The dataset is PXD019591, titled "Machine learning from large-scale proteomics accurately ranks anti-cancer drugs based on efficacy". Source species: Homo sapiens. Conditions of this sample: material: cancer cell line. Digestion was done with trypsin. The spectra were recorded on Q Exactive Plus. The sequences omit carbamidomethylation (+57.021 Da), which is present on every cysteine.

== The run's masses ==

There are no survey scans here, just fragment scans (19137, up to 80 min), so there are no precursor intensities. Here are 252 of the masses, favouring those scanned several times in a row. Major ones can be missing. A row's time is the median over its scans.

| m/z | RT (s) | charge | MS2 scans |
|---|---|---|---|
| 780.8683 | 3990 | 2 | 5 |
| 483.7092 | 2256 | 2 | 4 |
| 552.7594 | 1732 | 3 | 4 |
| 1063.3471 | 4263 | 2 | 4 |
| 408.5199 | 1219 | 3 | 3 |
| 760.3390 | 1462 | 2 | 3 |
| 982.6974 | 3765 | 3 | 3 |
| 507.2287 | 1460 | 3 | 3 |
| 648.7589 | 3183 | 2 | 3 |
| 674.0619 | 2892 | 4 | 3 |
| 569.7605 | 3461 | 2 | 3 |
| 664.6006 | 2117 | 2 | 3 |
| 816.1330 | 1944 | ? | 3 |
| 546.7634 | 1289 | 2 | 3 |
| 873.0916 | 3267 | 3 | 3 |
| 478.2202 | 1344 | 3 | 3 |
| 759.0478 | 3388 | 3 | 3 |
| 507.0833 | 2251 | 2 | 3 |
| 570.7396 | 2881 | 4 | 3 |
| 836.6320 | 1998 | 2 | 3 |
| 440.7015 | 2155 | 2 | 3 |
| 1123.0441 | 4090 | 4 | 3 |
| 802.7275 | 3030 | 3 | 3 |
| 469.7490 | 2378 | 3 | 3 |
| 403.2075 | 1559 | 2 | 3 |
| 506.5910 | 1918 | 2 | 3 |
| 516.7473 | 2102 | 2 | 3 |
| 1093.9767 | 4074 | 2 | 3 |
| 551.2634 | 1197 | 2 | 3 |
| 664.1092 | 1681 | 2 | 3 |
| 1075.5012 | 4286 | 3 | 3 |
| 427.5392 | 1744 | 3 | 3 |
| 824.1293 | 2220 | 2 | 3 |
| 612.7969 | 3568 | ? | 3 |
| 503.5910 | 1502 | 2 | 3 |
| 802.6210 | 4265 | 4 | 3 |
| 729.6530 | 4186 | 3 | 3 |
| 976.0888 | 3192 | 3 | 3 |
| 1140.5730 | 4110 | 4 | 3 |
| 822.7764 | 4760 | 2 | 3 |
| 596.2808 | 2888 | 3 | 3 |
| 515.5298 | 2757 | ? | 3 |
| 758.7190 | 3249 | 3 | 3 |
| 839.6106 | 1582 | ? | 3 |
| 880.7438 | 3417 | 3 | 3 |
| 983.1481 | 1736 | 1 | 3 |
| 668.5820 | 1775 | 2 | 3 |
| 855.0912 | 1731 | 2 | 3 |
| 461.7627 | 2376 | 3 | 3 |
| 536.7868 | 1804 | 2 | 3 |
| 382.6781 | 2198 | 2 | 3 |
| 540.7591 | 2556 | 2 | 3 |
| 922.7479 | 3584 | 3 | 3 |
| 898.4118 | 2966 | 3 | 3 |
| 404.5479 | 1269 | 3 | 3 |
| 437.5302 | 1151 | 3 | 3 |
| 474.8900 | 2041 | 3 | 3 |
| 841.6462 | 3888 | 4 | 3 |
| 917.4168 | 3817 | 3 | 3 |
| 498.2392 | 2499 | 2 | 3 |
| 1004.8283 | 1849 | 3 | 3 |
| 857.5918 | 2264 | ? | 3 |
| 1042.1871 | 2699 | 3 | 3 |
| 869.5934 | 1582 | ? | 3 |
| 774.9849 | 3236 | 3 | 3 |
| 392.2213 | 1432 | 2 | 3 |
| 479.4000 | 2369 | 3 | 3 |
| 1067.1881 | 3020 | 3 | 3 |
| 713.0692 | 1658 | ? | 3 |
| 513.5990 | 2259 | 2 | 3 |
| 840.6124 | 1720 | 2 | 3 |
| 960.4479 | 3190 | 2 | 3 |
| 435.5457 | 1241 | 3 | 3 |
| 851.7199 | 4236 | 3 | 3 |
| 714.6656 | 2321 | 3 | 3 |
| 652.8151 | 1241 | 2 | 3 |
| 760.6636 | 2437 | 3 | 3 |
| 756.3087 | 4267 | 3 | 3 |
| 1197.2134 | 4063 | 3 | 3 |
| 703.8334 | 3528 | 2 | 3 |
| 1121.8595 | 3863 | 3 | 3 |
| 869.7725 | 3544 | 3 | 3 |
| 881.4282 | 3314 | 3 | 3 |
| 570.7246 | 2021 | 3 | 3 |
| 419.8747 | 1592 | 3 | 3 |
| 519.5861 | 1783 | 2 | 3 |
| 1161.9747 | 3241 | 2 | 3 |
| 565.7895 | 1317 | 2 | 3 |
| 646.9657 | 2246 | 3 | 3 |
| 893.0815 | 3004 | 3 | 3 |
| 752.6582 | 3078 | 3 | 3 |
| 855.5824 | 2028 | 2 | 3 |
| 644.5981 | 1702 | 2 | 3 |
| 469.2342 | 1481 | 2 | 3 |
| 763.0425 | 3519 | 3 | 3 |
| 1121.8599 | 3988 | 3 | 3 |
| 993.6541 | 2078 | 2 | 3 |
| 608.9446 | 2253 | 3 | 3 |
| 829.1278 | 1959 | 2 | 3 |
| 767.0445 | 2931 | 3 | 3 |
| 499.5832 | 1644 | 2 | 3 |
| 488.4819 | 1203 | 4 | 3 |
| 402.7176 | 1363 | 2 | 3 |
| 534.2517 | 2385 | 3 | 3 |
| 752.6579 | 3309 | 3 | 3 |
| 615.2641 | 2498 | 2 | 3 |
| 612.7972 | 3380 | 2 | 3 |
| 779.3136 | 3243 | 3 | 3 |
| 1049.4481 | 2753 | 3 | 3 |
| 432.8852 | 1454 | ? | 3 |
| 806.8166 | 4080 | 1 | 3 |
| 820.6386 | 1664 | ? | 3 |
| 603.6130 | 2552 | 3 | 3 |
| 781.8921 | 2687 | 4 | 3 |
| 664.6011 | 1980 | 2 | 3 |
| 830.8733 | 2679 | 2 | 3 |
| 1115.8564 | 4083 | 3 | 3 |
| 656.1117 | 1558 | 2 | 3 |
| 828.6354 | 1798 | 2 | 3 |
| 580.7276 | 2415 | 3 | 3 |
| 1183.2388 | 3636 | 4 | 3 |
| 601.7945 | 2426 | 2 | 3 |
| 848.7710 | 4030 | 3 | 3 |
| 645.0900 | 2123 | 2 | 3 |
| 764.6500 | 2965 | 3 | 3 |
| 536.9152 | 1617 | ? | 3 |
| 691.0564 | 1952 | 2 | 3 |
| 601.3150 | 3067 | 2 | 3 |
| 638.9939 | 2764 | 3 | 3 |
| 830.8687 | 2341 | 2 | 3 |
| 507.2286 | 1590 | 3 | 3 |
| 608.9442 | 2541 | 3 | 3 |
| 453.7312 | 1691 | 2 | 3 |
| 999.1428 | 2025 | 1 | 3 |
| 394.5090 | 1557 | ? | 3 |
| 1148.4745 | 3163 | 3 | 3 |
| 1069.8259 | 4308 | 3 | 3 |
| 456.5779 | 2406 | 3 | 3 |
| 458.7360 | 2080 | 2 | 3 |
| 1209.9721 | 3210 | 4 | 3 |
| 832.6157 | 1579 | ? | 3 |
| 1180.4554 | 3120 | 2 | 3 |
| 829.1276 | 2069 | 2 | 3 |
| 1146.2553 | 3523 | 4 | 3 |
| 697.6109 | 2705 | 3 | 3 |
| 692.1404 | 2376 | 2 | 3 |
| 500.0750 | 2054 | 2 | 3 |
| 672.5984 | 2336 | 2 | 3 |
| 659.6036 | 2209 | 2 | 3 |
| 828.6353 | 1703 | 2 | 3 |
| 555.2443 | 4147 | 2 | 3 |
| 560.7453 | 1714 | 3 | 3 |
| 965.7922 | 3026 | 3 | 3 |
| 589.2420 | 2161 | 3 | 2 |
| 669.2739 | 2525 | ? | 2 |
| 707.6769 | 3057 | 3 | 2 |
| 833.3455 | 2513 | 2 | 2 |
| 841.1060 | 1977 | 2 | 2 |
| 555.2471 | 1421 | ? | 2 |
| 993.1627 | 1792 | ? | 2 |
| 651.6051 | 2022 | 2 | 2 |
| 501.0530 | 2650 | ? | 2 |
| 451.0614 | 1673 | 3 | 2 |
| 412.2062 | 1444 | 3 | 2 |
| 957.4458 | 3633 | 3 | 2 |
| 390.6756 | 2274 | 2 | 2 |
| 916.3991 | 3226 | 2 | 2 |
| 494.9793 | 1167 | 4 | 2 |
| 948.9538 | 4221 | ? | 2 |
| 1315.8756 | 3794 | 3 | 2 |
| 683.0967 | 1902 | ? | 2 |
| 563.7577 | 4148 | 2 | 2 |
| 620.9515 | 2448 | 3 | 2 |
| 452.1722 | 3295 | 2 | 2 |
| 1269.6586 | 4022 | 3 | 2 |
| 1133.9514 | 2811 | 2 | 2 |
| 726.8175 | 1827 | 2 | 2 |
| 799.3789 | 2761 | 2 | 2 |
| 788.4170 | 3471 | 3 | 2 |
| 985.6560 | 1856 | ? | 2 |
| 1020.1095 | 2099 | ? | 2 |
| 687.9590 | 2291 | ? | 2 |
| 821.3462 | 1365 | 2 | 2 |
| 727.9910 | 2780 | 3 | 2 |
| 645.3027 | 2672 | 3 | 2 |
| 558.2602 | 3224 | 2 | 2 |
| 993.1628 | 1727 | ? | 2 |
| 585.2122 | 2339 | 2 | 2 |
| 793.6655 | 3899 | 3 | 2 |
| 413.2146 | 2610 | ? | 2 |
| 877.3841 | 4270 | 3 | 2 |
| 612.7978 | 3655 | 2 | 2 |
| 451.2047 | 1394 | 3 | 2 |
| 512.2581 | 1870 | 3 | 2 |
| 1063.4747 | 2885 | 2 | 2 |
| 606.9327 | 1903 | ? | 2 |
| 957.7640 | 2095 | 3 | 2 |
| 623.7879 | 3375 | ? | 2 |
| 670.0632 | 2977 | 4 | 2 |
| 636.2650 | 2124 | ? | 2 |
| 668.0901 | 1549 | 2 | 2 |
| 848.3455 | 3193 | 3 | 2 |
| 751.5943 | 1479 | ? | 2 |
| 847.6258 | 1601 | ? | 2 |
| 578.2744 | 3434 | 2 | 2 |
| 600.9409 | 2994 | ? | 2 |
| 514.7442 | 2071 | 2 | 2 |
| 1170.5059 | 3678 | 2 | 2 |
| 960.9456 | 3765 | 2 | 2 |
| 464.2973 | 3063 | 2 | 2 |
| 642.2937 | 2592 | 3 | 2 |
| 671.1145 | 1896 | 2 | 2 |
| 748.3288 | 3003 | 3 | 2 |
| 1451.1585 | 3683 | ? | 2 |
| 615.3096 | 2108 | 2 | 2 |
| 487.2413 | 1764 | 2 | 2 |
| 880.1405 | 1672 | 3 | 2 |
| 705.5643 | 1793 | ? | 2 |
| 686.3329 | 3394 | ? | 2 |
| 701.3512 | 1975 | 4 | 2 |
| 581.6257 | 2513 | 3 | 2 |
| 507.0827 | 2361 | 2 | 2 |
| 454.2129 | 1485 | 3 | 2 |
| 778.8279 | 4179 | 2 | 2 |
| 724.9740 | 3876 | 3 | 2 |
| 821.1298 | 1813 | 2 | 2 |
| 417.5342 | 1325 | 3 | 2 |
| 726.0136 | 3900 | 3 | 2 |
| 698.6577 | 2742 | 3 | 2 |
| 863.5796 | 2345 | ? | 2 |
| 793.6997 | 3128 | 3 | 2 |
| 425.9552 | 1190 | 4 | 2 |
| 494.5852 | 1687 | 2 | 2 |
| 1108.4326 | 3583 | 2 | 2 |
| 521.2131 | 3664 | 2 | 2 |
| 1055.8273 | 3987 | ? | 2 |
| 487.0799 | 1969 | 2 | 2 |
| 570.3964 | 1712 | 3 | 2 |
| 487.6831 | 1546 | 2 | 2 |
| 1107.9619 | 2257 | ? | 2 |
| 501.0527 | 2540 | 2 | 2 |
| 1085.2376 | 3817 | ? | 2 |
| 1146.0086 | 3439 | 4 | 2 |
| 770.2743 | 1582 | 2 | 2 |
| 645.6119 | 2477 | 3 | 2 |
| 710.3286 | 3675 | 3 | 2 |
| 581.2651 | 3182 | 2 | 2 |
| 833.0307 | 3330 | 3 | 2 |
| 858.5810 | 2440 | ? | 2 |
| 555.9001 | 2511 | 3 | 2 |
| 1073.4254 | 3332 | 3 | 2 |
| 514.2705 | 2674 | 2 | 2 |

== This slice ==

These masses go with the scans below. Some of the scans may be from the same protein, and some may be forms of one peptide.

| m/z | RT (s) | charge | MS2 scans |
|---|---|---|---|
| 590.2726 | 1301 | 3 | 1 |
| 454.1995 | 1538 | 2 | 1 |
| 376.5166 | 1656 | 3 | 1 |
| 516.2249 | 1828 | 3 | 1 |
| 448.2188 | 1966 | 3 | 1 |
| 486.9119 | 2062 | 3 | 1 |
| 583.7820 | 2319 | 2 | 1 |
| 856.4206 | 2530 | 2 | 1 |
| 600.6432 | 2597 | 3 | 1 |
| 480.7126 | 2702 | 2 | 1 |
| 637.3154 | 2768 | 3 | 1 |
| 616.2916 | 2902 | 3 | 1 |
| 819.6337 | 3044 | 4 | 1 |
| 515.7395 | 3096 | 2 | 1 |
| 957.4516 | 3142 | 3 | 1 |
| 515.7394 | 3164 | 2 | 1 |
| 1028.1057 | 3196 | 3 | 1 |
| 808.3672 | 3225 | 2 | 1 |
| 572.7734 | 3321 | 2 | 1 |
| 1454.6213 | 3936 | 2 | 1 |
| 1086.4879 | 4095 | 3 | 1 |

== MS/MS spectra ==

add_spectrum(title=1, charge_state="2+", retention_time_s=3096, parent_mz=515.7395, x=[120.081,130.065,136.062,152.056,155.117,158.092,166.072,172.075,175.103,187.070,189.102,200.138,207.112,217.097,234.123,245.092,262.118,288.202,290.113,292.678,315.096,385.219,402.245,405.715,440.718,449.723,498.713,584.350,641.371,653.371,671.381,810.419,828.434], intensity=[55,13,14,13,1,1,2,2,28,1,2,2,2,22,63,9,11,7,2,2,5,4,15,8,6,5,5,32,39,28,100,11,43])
Peak identities:
288.20: y2 +LR
402.25: y3 +N
262.12: b2 +NF
158.09: y1-NH3
385.22: y3-NH3
584.35: y5-H3PO4
292.68: y5-H3PO4^2+
671.38: y6-H3PO4
245.09: b2-NH3
234.12: a2
120.08: imm F
Candidate: NFSS(ph)LNLR, probability 0.50
Source protein: Vimentin (VIM, P08670), if the peptide is right

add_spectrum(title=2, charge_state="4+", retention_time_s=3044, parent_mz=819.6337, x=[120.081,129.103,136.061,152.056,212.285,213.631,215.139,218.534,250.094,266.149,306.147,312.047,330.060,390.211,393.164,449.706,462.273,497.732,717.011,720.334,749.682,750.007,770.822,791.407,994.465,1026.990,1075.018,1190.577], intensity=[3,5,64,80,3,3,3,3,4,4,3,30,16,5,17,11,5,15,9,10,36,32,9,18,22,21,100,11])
Peak identities:
390.21: y3 +QSR
994.47: y9
497.73: y9^2+
1190.58: y11 +PV
749.68: y20^3+
1075.02: y20-H3PO4^2+
266.15: int. PPA
306.15: int. SAF
120.08: imm F
Candidate: M(ox)GQAPSQSLLPPAQDQPRS(ph)PVPSAFSDQSR, probability 0.60
Source protein: Serine/arginine repetitive matrix protein 2 (SRRM2, Q9UQ35), if the peptide is right

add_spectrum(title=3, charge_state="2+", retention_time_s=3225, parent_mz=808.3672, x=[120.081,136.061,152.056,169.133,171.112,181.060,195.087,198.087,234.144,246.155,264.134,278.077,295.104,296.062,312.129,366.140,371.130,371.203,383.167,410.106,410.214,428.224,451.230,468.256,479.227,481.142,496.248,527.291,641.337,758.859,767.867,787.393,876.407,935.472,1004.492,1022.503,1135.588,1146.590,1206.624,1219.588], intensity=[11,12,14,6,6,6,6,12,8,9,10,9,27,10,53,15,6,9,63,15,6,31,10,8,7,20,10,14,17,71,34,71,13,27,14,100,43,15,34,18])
Peak identities:
234.14: y2 +SK
371.20: y3 +H
428.22: y4 +G
527.29: y5 +V
641.34: y6 +N
935.47: y8 +FF
1022.50: y9 +S
1135.59: y10 +I
1206.62: y11 +A
296.06: b2 +S(ph)Q
410.11: b3 +N
481.14: b4 +A
410.21: y4-H2O
1004.49: y9-H2O
198.09: b2-H3PO4
312.13: b3-H3PO4
383.17: b4-H3PO4
496.25: b5-H3PO4
195.09: int. GH
120.08: imm F
Candidate: S(ph)QNAISFFNVGHSK, probability 0.99
Source protein: Oxysterol-binding protein-related protein 11 (OSBPL11, Q9BXB4)

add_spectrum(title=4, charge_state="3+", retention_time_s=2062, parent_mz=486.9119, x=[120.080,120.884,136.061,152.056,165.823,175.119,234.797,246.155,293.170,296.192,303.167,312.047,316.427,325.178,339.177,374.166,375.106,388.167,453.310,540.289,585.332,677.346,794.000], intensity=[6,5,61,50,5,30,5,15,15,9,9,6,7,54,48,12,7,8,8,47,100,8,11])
Peak identities:
175.12: y1 +R
246.16: y2 +A
585.33: y5 +PLE
293.17: y5^2+
388.17: b6^2+
540.29: b5-H3PO4
677.35: b6-H3PO4
339.18: b6-H3PO4^2+
Candidate: NRTS(ph)VHVPLEAR, probability 0.65; else NRT(ph)SVHVPLEAR, probability 0.20
Source protein: Fibroblast growth factor receptor substrate 2 (FRS2, Q8WU20)

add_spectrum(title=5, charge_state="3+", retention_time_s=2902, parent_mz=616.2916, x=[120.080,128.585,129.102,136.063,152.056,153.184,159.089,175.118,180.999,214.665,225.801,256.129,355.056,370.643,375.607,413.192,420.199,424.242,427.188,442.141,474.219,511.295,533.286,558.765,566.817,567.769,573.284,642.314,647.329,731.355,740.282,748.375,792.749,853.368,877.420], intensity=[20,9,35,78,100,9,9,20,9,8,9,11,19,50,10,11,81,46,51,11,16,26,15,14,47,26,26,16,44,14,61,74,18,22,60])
Peak identities:
175.12: y1 +R
420.20: y4 +GMG
533.29: y5 +L
647.33: y6 +N
748.38: y7 +T
877.42: y8 +E
731.36: y7-NH3
474.22: b4-H3PO4
573.28: b5-H3PO4
740.28: b6-H2O
370.64: b6-H2O^2+
853.37: b7-H2O
427.19: b7-H2O^2+
Candidate: (pyro)-QRHS(ph)VSIVETNLGMGR, probability 0.90; else (pyro)-QRHSVS(ph)IVETNLGMGR, probability 0.10
Source protein: Rap guanine nucleotide exchange factor 2 (RAPGEF2, Q9Y4G8)

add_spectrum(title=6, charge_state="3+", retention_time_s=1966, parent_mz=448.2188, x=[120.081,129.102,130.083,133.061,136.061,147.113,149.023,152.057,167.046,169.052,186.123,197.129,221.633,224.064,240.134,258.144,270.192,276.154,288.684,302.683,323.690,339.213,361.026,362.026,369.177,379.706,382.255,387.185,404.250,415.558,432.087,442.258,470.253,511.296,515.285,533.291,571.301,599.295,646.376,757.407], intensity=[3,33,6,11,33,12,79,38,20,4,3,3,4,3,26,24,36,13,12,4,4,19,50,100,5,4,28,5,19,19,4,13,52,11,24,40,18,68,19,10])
Peak identities:
147.11: y1 +K
276.15: y2 +E
404.25: y3 +K
533.29: y4 +E
646.38: y5 +I
323.69: y5^2+
270.19: b2 +RL
129.10: y1-H2O
258.14: y2-H2O
515.29: y4-H2O
757.41: y6-H2O
339.21: b3-H3PO4
470.25: b4-H3PO4
599.30: b5-H3PO4
415.56: p-H3PO4^3+
369.18: int. EKE-H2O
387.19: int. EKE
Candidate: RLS(ph)MEIEKEK, probability 0.99
Source protein: Merlin (NF2, P35240)

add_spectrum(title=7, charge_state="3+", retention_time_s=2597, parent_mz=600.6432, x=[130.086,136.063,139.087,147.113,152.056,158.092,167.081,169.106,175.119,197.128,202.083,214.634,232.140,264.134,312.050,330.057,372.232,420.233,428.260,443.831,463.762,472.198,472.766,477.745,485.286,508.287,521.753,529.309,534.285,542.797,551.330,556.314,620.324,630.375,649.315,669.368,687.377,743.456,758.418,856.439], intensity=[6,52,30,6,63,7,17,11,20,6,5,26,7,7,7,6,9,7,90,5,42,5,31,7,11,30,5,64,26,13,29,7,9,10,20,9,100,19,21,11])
Peak identities:
175.12: y1 +R
232.14: y2 +G
428.26: y4 +PV
214.63: y4^2+
529.31: y5 +T
687.38: y7 +SA
758.42: y8 +A
521.75: b9^2+
158.09: y1-NH3
669.37: y7-H2O
167.08: b2-H3PO4
264.13: b3-H3PO4
420.23: b4-H3PO4
630.38: b6-H3PO4
743.46: b7-H3PO4
372.23: b7-H3PO4^2+
472.77: b9-H3PO4^2+
508.29: b10-H3PO4^2+
197.13: int. PV
202.08: int. SN
Candidate: S(ph)PPRPLLSNASATPVGR, probability 0.99
Source protein: Anillin (ANLN, Q9NQW6)

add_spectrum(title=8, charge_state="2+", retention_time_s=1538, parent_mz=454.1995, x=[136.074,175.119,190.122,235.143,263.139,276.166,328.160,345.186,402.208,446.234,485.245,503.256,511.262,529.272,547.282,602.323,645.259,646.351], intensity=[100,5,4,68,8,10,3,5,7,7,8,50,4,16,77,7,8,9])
Peak identities:
175.12: y1 +R
276.17: y2 +T
645.26: y5 +TTS(ph)
263.14: b2 +YV
345.19: y3-H3PO4
446.23: y4-H3PO4
547.28: y5-H3PO4
646.35: y6-H3PO4
235.14: a2
136.07: imm Y
Candidate: YVTTS(ph)TR, probability 0.80; else YVTT(ph)STR, probability 0.10
Source protein: Vimentin (VIM, P08670)

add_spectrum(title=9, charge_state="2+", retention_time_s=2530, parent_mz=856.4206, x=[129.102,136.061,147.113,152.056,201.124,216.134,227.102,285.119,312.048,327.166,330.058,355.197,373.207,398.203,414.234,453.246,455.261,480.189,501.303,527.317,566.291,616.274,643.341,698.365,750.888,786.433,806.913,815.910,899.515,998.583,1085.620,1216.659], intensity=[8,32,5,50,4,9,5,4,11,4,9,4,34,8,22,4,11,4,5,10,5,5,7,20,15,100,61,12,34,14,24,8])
Peak identities:
147.11: y1 +K
373.21: y3 +PE
501.30: y4 +K
786.43: y7 +PTS
899.52: y8 +L
998.58: y9 +V
1085.62: y10 +S
1216.66: y11 +M
201.12: b2 +LS
129.10: y1-H2O
355.20: y3-H2O
643.34: y12-H3PO4^2+
750.89: y14-H3PO4^2+
398.20: b4-H3PO4
616.27: b6-H3PO4
216.13: int. SK
227.10: int. PE
414.23: int. PTSK
Candidate: LSQS(ph)MSVLPTSKPEK, probability 0.95; else LS(ph)QSMSVLPTSKPEK, probability 0.05
Source protein: Rab11 family-interacting protein 1 (RAB11FIP1, Q6WKZ4)

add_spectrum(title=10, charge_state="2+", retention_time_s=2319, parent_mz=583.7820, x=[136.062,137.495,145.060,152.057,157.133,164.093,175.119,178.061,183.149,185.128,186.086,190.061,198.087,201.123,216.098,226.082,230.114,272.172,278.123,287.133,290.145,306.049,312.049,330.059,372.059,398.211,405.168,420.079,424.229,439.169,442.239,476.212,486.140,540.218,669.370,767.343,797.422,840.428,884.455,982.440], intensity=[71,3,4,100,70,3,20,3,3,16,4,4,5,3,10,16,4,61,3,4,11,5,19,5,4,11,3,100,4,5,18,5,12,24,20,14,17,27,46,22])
Peak identities:
175.12: y1 +R
272.17: y2 +P
439.17: y3 +S(ph)
540.22: y4 +T
767.34: y6 +NL
982.44: y9 +SGA
185.13: b2 +AL
442.24: y4-H3PO4
669.37: y6-H3PO4
884.46: y9-H3PO4
157.13: a2
145.06: int. SG
186.09: int. AN
198.09: int. SGA-H2O
201.12: int. LS
216.10: int. SGA
Candidate: ALSGANLTS(ph)PR, probability 0.99
Source protein: Serine/arginine repetitive matrix protein 2 (SRRM2, Q9UQ35)

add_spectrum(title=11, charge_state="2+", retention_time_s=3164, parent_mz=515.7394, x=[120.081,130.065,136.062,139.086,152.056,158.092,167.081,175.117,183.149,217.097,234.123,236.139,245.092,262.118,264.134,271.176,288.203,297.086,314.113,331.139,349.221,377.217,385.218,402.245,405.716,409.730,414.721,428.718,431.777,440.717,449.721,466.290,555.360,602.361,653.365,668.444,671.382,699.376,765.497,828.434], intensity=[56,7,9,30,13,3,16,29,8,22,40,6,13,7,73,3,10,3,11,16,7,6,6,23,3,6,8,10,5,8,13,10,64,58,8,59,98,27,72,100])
Peak identities:
175.12: y1 +R
288.20: y2 +L
402.25: y3 +N
602.36: y5 +SL
262.12: b2 +NF
158.09: y1-NH3
271.18: y2-NH3
385.22: y3-NH3
671.38: y6-H3PO4
409.73: y7-H3PO4^2+
245.09: b2-NH3
331.14: b3-H3PO4
234.12: a2
120.08: imm F
Candidate: NFS(ph)SLNLR, probability 0.99
Source protein: Vimentin (VIM, P08670)

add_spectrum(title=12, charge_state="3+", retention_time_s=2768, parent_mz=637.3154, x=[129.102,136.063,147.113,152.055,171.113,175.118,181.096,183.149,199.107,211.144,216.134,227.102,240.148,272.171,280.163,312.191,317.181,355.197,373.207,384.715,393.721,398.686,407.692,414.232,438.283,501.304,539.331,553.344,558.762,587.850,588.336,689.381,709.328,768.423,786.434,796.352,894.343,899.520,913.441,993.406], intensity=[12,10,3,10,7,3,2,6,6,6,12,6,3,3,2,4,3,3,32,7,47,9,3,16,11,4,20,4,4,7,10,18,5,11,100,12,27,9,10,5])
Peak identities:
147.11: y1 +K
373.21: y3 +PE
501.30: y4 +K
588.34: y5 +S
689.38: y6 +T
786.43: y7 +P
393.72: y7^2+
899.52: y8 +L
199.11: b2 +TP
312.19: b3 +L
129.10: y1-H2O
355.20: y3-H2O
768.42: y7-H2O
384.72: y7-H2O^2+
181.10: b2-H2O
894.34: b8-H2O
913.44: b9-H3PO4
993.41: b9-H2O
171.11: a2
183.15: int. PL-CO
211.14: int. PL
216.13: int. SK
227.10: int. PE
317.18: int. TSK
414.23: int. PTSK
Candidate: TPLSQS(ph)MSVLPTSKPEK, probability 0.45; else TPLS(ph)QSMSVLPTSKPEK, probability 0.40; else TPLSQSMS(ph)VLPTSKPEK, probability 0.15
Source protein: Rab11 family-interacting protein 1 (RAB11FIP1, Q6WKZ4)

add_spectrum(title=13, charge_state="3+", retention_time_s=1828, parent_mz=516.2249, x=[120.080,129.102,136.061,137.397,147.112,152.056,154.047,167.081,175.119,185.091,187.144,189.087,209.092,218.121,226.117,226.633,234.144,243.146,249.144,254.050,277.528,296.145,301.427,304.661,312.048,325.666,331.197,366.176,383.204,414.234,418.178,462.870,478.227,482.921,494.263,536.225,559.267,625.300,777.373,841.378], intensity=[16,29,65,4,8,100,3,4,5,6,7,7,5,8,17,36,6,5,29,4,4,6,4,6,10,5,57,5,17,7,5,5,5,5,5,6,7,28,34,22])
Peak identities:
147.11: y1 +K
234.14: y2 +S
331.20: y3 +P
478.23: y4 +M(ox)
625.30: y5 +F
841.38: y7 +SE
243.15: b2 +NK
129.10: y1-H2O
414.23: y4-CH4SO
777.37: y7-CH4SO
226.12: b2-NH3
383.20: b4-H3PO4
304.66: b6-H3PO4^2+
120.08: imm F
Candidate: NKAS(ph)PQSEFM(ox)PSK, probability 0.99
Source protein: Anillin (ANLN, Q9NQW6)

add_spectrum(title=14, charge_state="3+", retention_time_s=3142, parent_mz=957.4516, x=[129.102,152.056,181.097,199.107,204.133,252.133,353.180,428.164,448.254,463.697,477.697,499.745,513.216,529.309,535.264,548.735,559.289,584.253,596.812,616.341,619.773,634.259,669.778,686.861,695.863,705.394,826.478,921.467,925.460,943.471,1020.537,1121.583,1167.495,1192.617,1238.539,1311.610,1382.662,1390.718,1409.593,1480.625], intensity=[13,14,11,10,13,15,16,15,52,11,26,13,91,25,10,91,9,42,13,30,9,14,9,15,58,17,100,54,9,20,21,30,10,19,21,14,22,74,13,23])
Peak identities:
204.13: y2 +GK
448.25: y4 +PF
705.39: y6 +KE
921.47: y8 +SE
1020.54: y9 +V
1121.58: y10 +T
1192.62: y11 +A
596.81: y11^2+
1390.72: y13 +PT
695.86: y13^2+
634.26: b11^2+
669.78: b12^2+ +A
1409.59: b13 +A
1480.63: b14 +A
129.10: y1-H2O
559.29: y5-H2O
686.86: y13-H2O^2+
1311.61: b13-H3PO4
1382.66: b14-H3PO4
181.10: int. PT-H2O
199.11: int. PT
Candidate: (ac)-AEPPS(ph)PVHCVAAAAPTATVSEKEPFGK, probability 0.90
Source protein: Lysine-specific demethylase RSBN1L (RSBN1L, Q6PCB5)

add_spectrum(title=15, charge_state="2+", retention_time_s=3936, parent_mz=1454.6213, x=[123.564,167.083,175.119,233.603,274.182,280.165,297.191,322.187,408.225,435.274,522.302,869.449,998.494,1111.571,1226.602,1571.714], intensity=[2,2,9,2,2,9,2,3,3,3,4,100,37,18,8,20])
Peak identities:
175.12: y1 +R
322.19: y2 +F
435.27: y3 +L
522.30: y4 +S
869.45: y7 +PSY
998.49: y8 +E
1111.57: y9 +I
1226.60: y10 +D
1571.71: y13 +SEE
408.23: b5-H3PO4
Candidate: AGS(ph)PLCNSNLQDSEEDIEPSYSLFR, probability 0.75; else AGSPLCNS(ph)NLQDSEEDIEPSYSLFR, probability 0.15
Source protein: Rho GTPase-activating protein 35 (ARHGAP35, Q9NRY4)

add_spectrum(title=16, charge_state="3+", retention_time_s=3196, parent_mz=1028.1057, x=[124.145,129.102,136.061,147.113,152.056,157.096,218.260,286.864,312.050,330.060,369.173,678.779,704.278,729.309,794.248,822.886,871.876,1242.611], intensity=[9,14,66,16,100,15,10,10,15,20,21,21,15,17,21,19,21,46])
Peak identities:
147.11: y1 +K
678.78: y12^2+
729.31: y13^2+ +T
871.88: y16^2+ +PST
704.28: b7
129.10: y1-H2O
822.89: y16-H3PO4^2+
1242.61: b13-H3PO4
Candidate: NKDSGSDTAS(ph)AIIPSTTPSVDSDDES(ph)VVK, probability 0.10; else NKDSGSDTAS(ph)AIIPSTTPSVDS(ph)DDESVVK, probability 0.10; else NKDSGSDT(ph)ASAIIPSTTPSVDSDDES(ph)VVK, probability 0.05; else NKDSGSDTAS(ph)AIIPSTTPS(ph)VDSDDESVVK, probability 0.05
Source protein: Rab11 family-interacting protein 1 (RAB11FIP1, Q6WKZ4), if the peptide is right

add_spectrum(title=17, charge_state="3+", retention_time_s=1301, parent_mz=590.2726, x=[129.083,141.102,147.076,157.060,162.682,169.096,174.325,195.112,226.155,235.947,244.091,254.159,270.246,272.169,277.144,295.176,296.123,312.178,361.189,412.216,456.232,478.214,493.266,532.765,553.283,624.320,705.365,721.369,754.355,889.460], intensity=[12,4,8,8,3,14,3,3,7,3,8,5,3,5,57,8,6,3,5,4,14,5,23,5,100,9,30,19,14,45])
Peak identities:
312.18: y2 +HR
456.23: y4 +GS
553.28: y5 +P
277.14: y5^2+
624.32: y6 +A
721.37: y7 +P
361.19: y7^2+
889.46: y9 +PA
754.36: y14^2+
705.37: y14-H3PO4^2+
157.06: b2-H2O
244.09: b3-H2O
147.08: a2
141.10: int. PA-CO
169.10: int. PA
226.16: int. PK
Candidate: SSSPES(ph)PKPAPAPGSHR, probability 0.90
Source protein: Serine/arginine repetitive matrix protein 2 (SRRM2, Q9UQ35)

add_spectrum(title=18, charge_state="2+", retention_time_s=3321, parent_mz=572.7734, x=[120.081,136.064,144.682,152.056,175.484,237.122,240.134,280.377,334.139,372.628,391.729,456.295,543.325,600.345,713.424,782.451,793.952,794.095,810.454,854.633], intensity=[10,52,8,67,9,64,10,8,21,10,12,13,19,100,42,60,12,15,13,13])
Peak identities:
456.30: y4
543.33: y5 +S
600.35: y6 +G
713.42: y7 +L
782.45: y8-H3PO4
391.73: y8-H3PO4^2+
334.14: b3-H3PO4
237.12: a2
Candidate: TYS(ph)LGSALRP, probability 0.90
Source protein: Vimentin (VIM, P08670)

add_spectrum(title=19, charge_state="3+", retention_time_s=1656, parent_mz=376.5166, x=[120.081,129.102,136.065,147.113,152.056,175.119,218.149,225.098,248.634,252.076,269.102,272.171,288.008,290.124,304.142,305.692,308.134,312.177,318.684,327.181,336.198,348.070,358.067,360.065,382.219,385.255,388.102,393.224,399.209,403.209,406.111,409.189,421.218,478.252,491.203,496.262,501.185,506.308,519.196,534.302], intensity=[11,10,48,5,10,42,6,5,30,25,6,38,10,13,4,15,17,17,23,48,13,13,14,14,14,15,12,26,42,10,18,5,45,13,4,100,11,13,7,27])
Peak identities:
175.12: y1 +R
312.18: y2 +H
399.21: y3 +S
496.26: y4 +P
248.63: y4^2+
225.10: b2 +SH
406.11: b3 +T(ph)
519.20: b4 +L
478.25: y4-H2O
308.13: b3-H3PO4
388.10: b3-H2O
421.22: b4-H3PO4
501.19: b4-H2O
534.30: b5-H3PO4
491.20: a4
Candidate: SHT(ph)LLPSHR, probability 0.50; else S(ph)HTLLPSHR, probability 0.50
Source protein: Apoptotic chromatin condensation inducer in the nucleus (ACIN1, Q9UKV3)

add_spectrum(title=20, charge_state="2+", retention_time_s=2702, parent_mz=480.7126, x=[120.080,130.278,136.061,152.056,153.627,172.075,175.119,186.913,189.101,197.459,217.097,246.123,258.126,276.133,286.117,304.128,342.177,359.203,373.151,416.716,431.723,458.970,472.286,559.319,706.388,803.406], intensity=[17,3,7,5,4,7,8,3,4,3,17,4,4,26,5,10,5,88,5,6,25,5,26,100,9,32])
Peak identities:
175.12: y1 +R
359.20: y3 +PS
472.29: y4 +L
559.32: y5 +S
706.39: y6 +F
342.18: y3-NH3
304.13: b3-H3PO4
431.72: p-H3PO4^2+
120.08: imm F
Candidate: S(ph)SFSLPSR, probability 0.50; else SS(ph)FSLPSR, probability 0.45
Source protein: Protein FAM53B (FAM53B, Q14153)

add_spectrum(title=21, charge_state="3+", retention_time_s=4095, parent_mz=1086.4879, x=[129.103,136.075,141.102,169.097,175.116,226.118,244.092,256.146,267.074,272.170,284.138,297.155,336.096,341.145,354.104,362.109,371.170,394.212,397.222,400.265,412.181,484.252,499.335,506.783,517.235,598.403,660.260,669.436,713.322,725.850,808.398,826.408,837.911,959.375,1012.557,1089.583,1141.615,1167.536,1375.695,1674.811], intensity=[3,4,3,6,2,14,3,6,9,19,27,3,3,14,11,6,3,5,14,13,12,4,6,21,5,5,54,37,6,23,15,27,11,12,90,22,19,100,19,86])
Peak identities:
175.12: y1 +R
272.17: y2 +P
400.27: y3 +K
499.34: y4 +V
598.40: y5 +V
669.44: y6 +A
1012.56: y9 +PMD
506.78: y9^2+
1141.62: y10 +E
1375.70: y12 +YA
1674.81: y15 +PSD
837.91: y15^2+
1167.54: y21^2+
267.07: b2 +S(ph)V
354.10: b3 +S
169.10: b2-H3PO4
336.10: b3-H2O
713.32: b7-H3PO4
826.41: b8-H3PO4
226.12: int. PQ
244.09: int. QD
256.15: int. PW-CO
284.14: int. PW
341.15: int. PQD
371.17: int. SPW
397.22: int. PWL
484.25: int. SPWL
660.26: int. PQDGFD
136.08: imm Y
Candidate: S(ph)VSSSPWLPQDGFDPSDYAEPMDAVVKPR, probability 0.95
Source protein: Rho GTPase-activating protein 35 (ARHGAP35, Q9NRY4)

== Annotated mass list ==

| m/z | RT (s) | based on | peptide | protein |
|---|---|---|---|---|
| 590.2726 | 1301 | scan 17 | SSSPES(ph)PKPAPAPGSHR | SRRM2 |
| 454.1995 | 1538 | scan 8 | YVTTS(ph)TR (site uncertain) | VIM |
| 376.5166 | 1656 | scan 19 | SHT(ph)LLPSHR (site uncertain) | ACIN1 |
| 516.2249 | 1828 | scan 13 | NKAS(ph)PQSEFM(ox)PSK | ANLN |
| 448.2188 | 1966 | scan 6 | RLS(ph)MEIEKEK | NF2 |
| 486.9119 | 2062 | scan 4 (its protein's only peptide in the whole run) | NRTS(ph)VHVPLEAR (site uncertain) | FRS2 (rests on one peptide) |
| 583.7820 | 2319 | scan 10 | ALSGANLTS(ph)PR | SRRM2 |
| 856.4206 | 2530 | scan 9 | LSQS(ph)MSVLPTSKPEK (site uncertain) | RAB11FIP1 |
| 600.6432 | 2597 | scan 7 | S(ph)PPRPLLSNASATPVGR | ANLN |
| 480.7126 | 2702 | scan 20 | S(ph)SFSLPSR (site uncertain) | FAM53B |
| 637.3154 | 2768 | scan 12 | TPLSQS(ph)MSVLPTSKPEK (site uncertain) | RAB11FIP1 |
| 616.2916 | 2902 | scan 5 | (pyro)-QRHS(ph)VSIVETNLGMGR (site uncertain) | RAPGEF2 |
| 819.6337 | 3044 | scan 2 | M(ox)GQAPSQSLLPPAQDQPRS(ph)PVPSAFSDQSR (uncertain) | SRRM2, if the peptide is right |
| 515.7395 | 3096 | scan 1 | NFSS(ph)LNLR (uncertain) | VIM, if the peptide is right |
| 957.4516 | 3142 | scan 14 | (ac)-AEPPS(ph)PVHCVAAAAPTATVSEKEPFGK | RSBN1L |
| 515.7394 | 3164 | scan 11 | NFS(ph)SLNLR | VIM |
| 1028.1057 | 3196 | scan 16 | NKDSGSDTAS(ph)AIIPSTTPSVDSDDES(ph)VVK (only a guess) | RAB11FIP1, if the peptide is right |
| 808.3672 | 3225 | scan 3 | S(ph)QNAISFFNVGHSK | OSBPL11 |
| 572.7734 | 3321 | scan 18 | TYS(ph)LGSALRP | VIM |
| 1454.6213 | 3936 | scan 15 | AGS(ph)PLCNSNLQDSEEDIEPSYSLFR (site uncertain) | ARHGAP35 |
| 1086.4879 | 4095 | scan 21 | S(ph)VSSSPWLPQDGFDPSDYAEPMDAVVKPR | ARHGAP35 |

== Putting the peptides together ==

- Scans 7 and 13: 2 peptides of Anillin (ANLN, Q9NQW6). These scans cover residues 182-198 and 789-801 of its 1124 residues.
- Scans 8, 11 and 18: 3 peptides of Vimentin (VIM, P08670). These scans cover residues 30-46 and 417-424 of its 466 residues. Scan 1 may belong here too.
- Scans 9 and 12: 2 peptides of Rab11 family-interacting protein 1 (RAB11FIP1, Q6WKZ4). These scans cover residues 229-245 of its 1283 residues. Scan 16 may belong here too.
- Scans 10 and 17: 2 peptides of Serine/arginine repetitive matrix protein 2 (SRRM2, Q9UQ35). These scans cover residues 435-451 and 2374-2384 of its 2752 residues. Scan 2 may belong here too.
- Scans 15 and 21: 2 peptides of Rho GTPase-activating protein 35 (ARHGAP35, Q9NRY4). These scans cover residues 973-997 and 1070-1098 of its 1499 residues.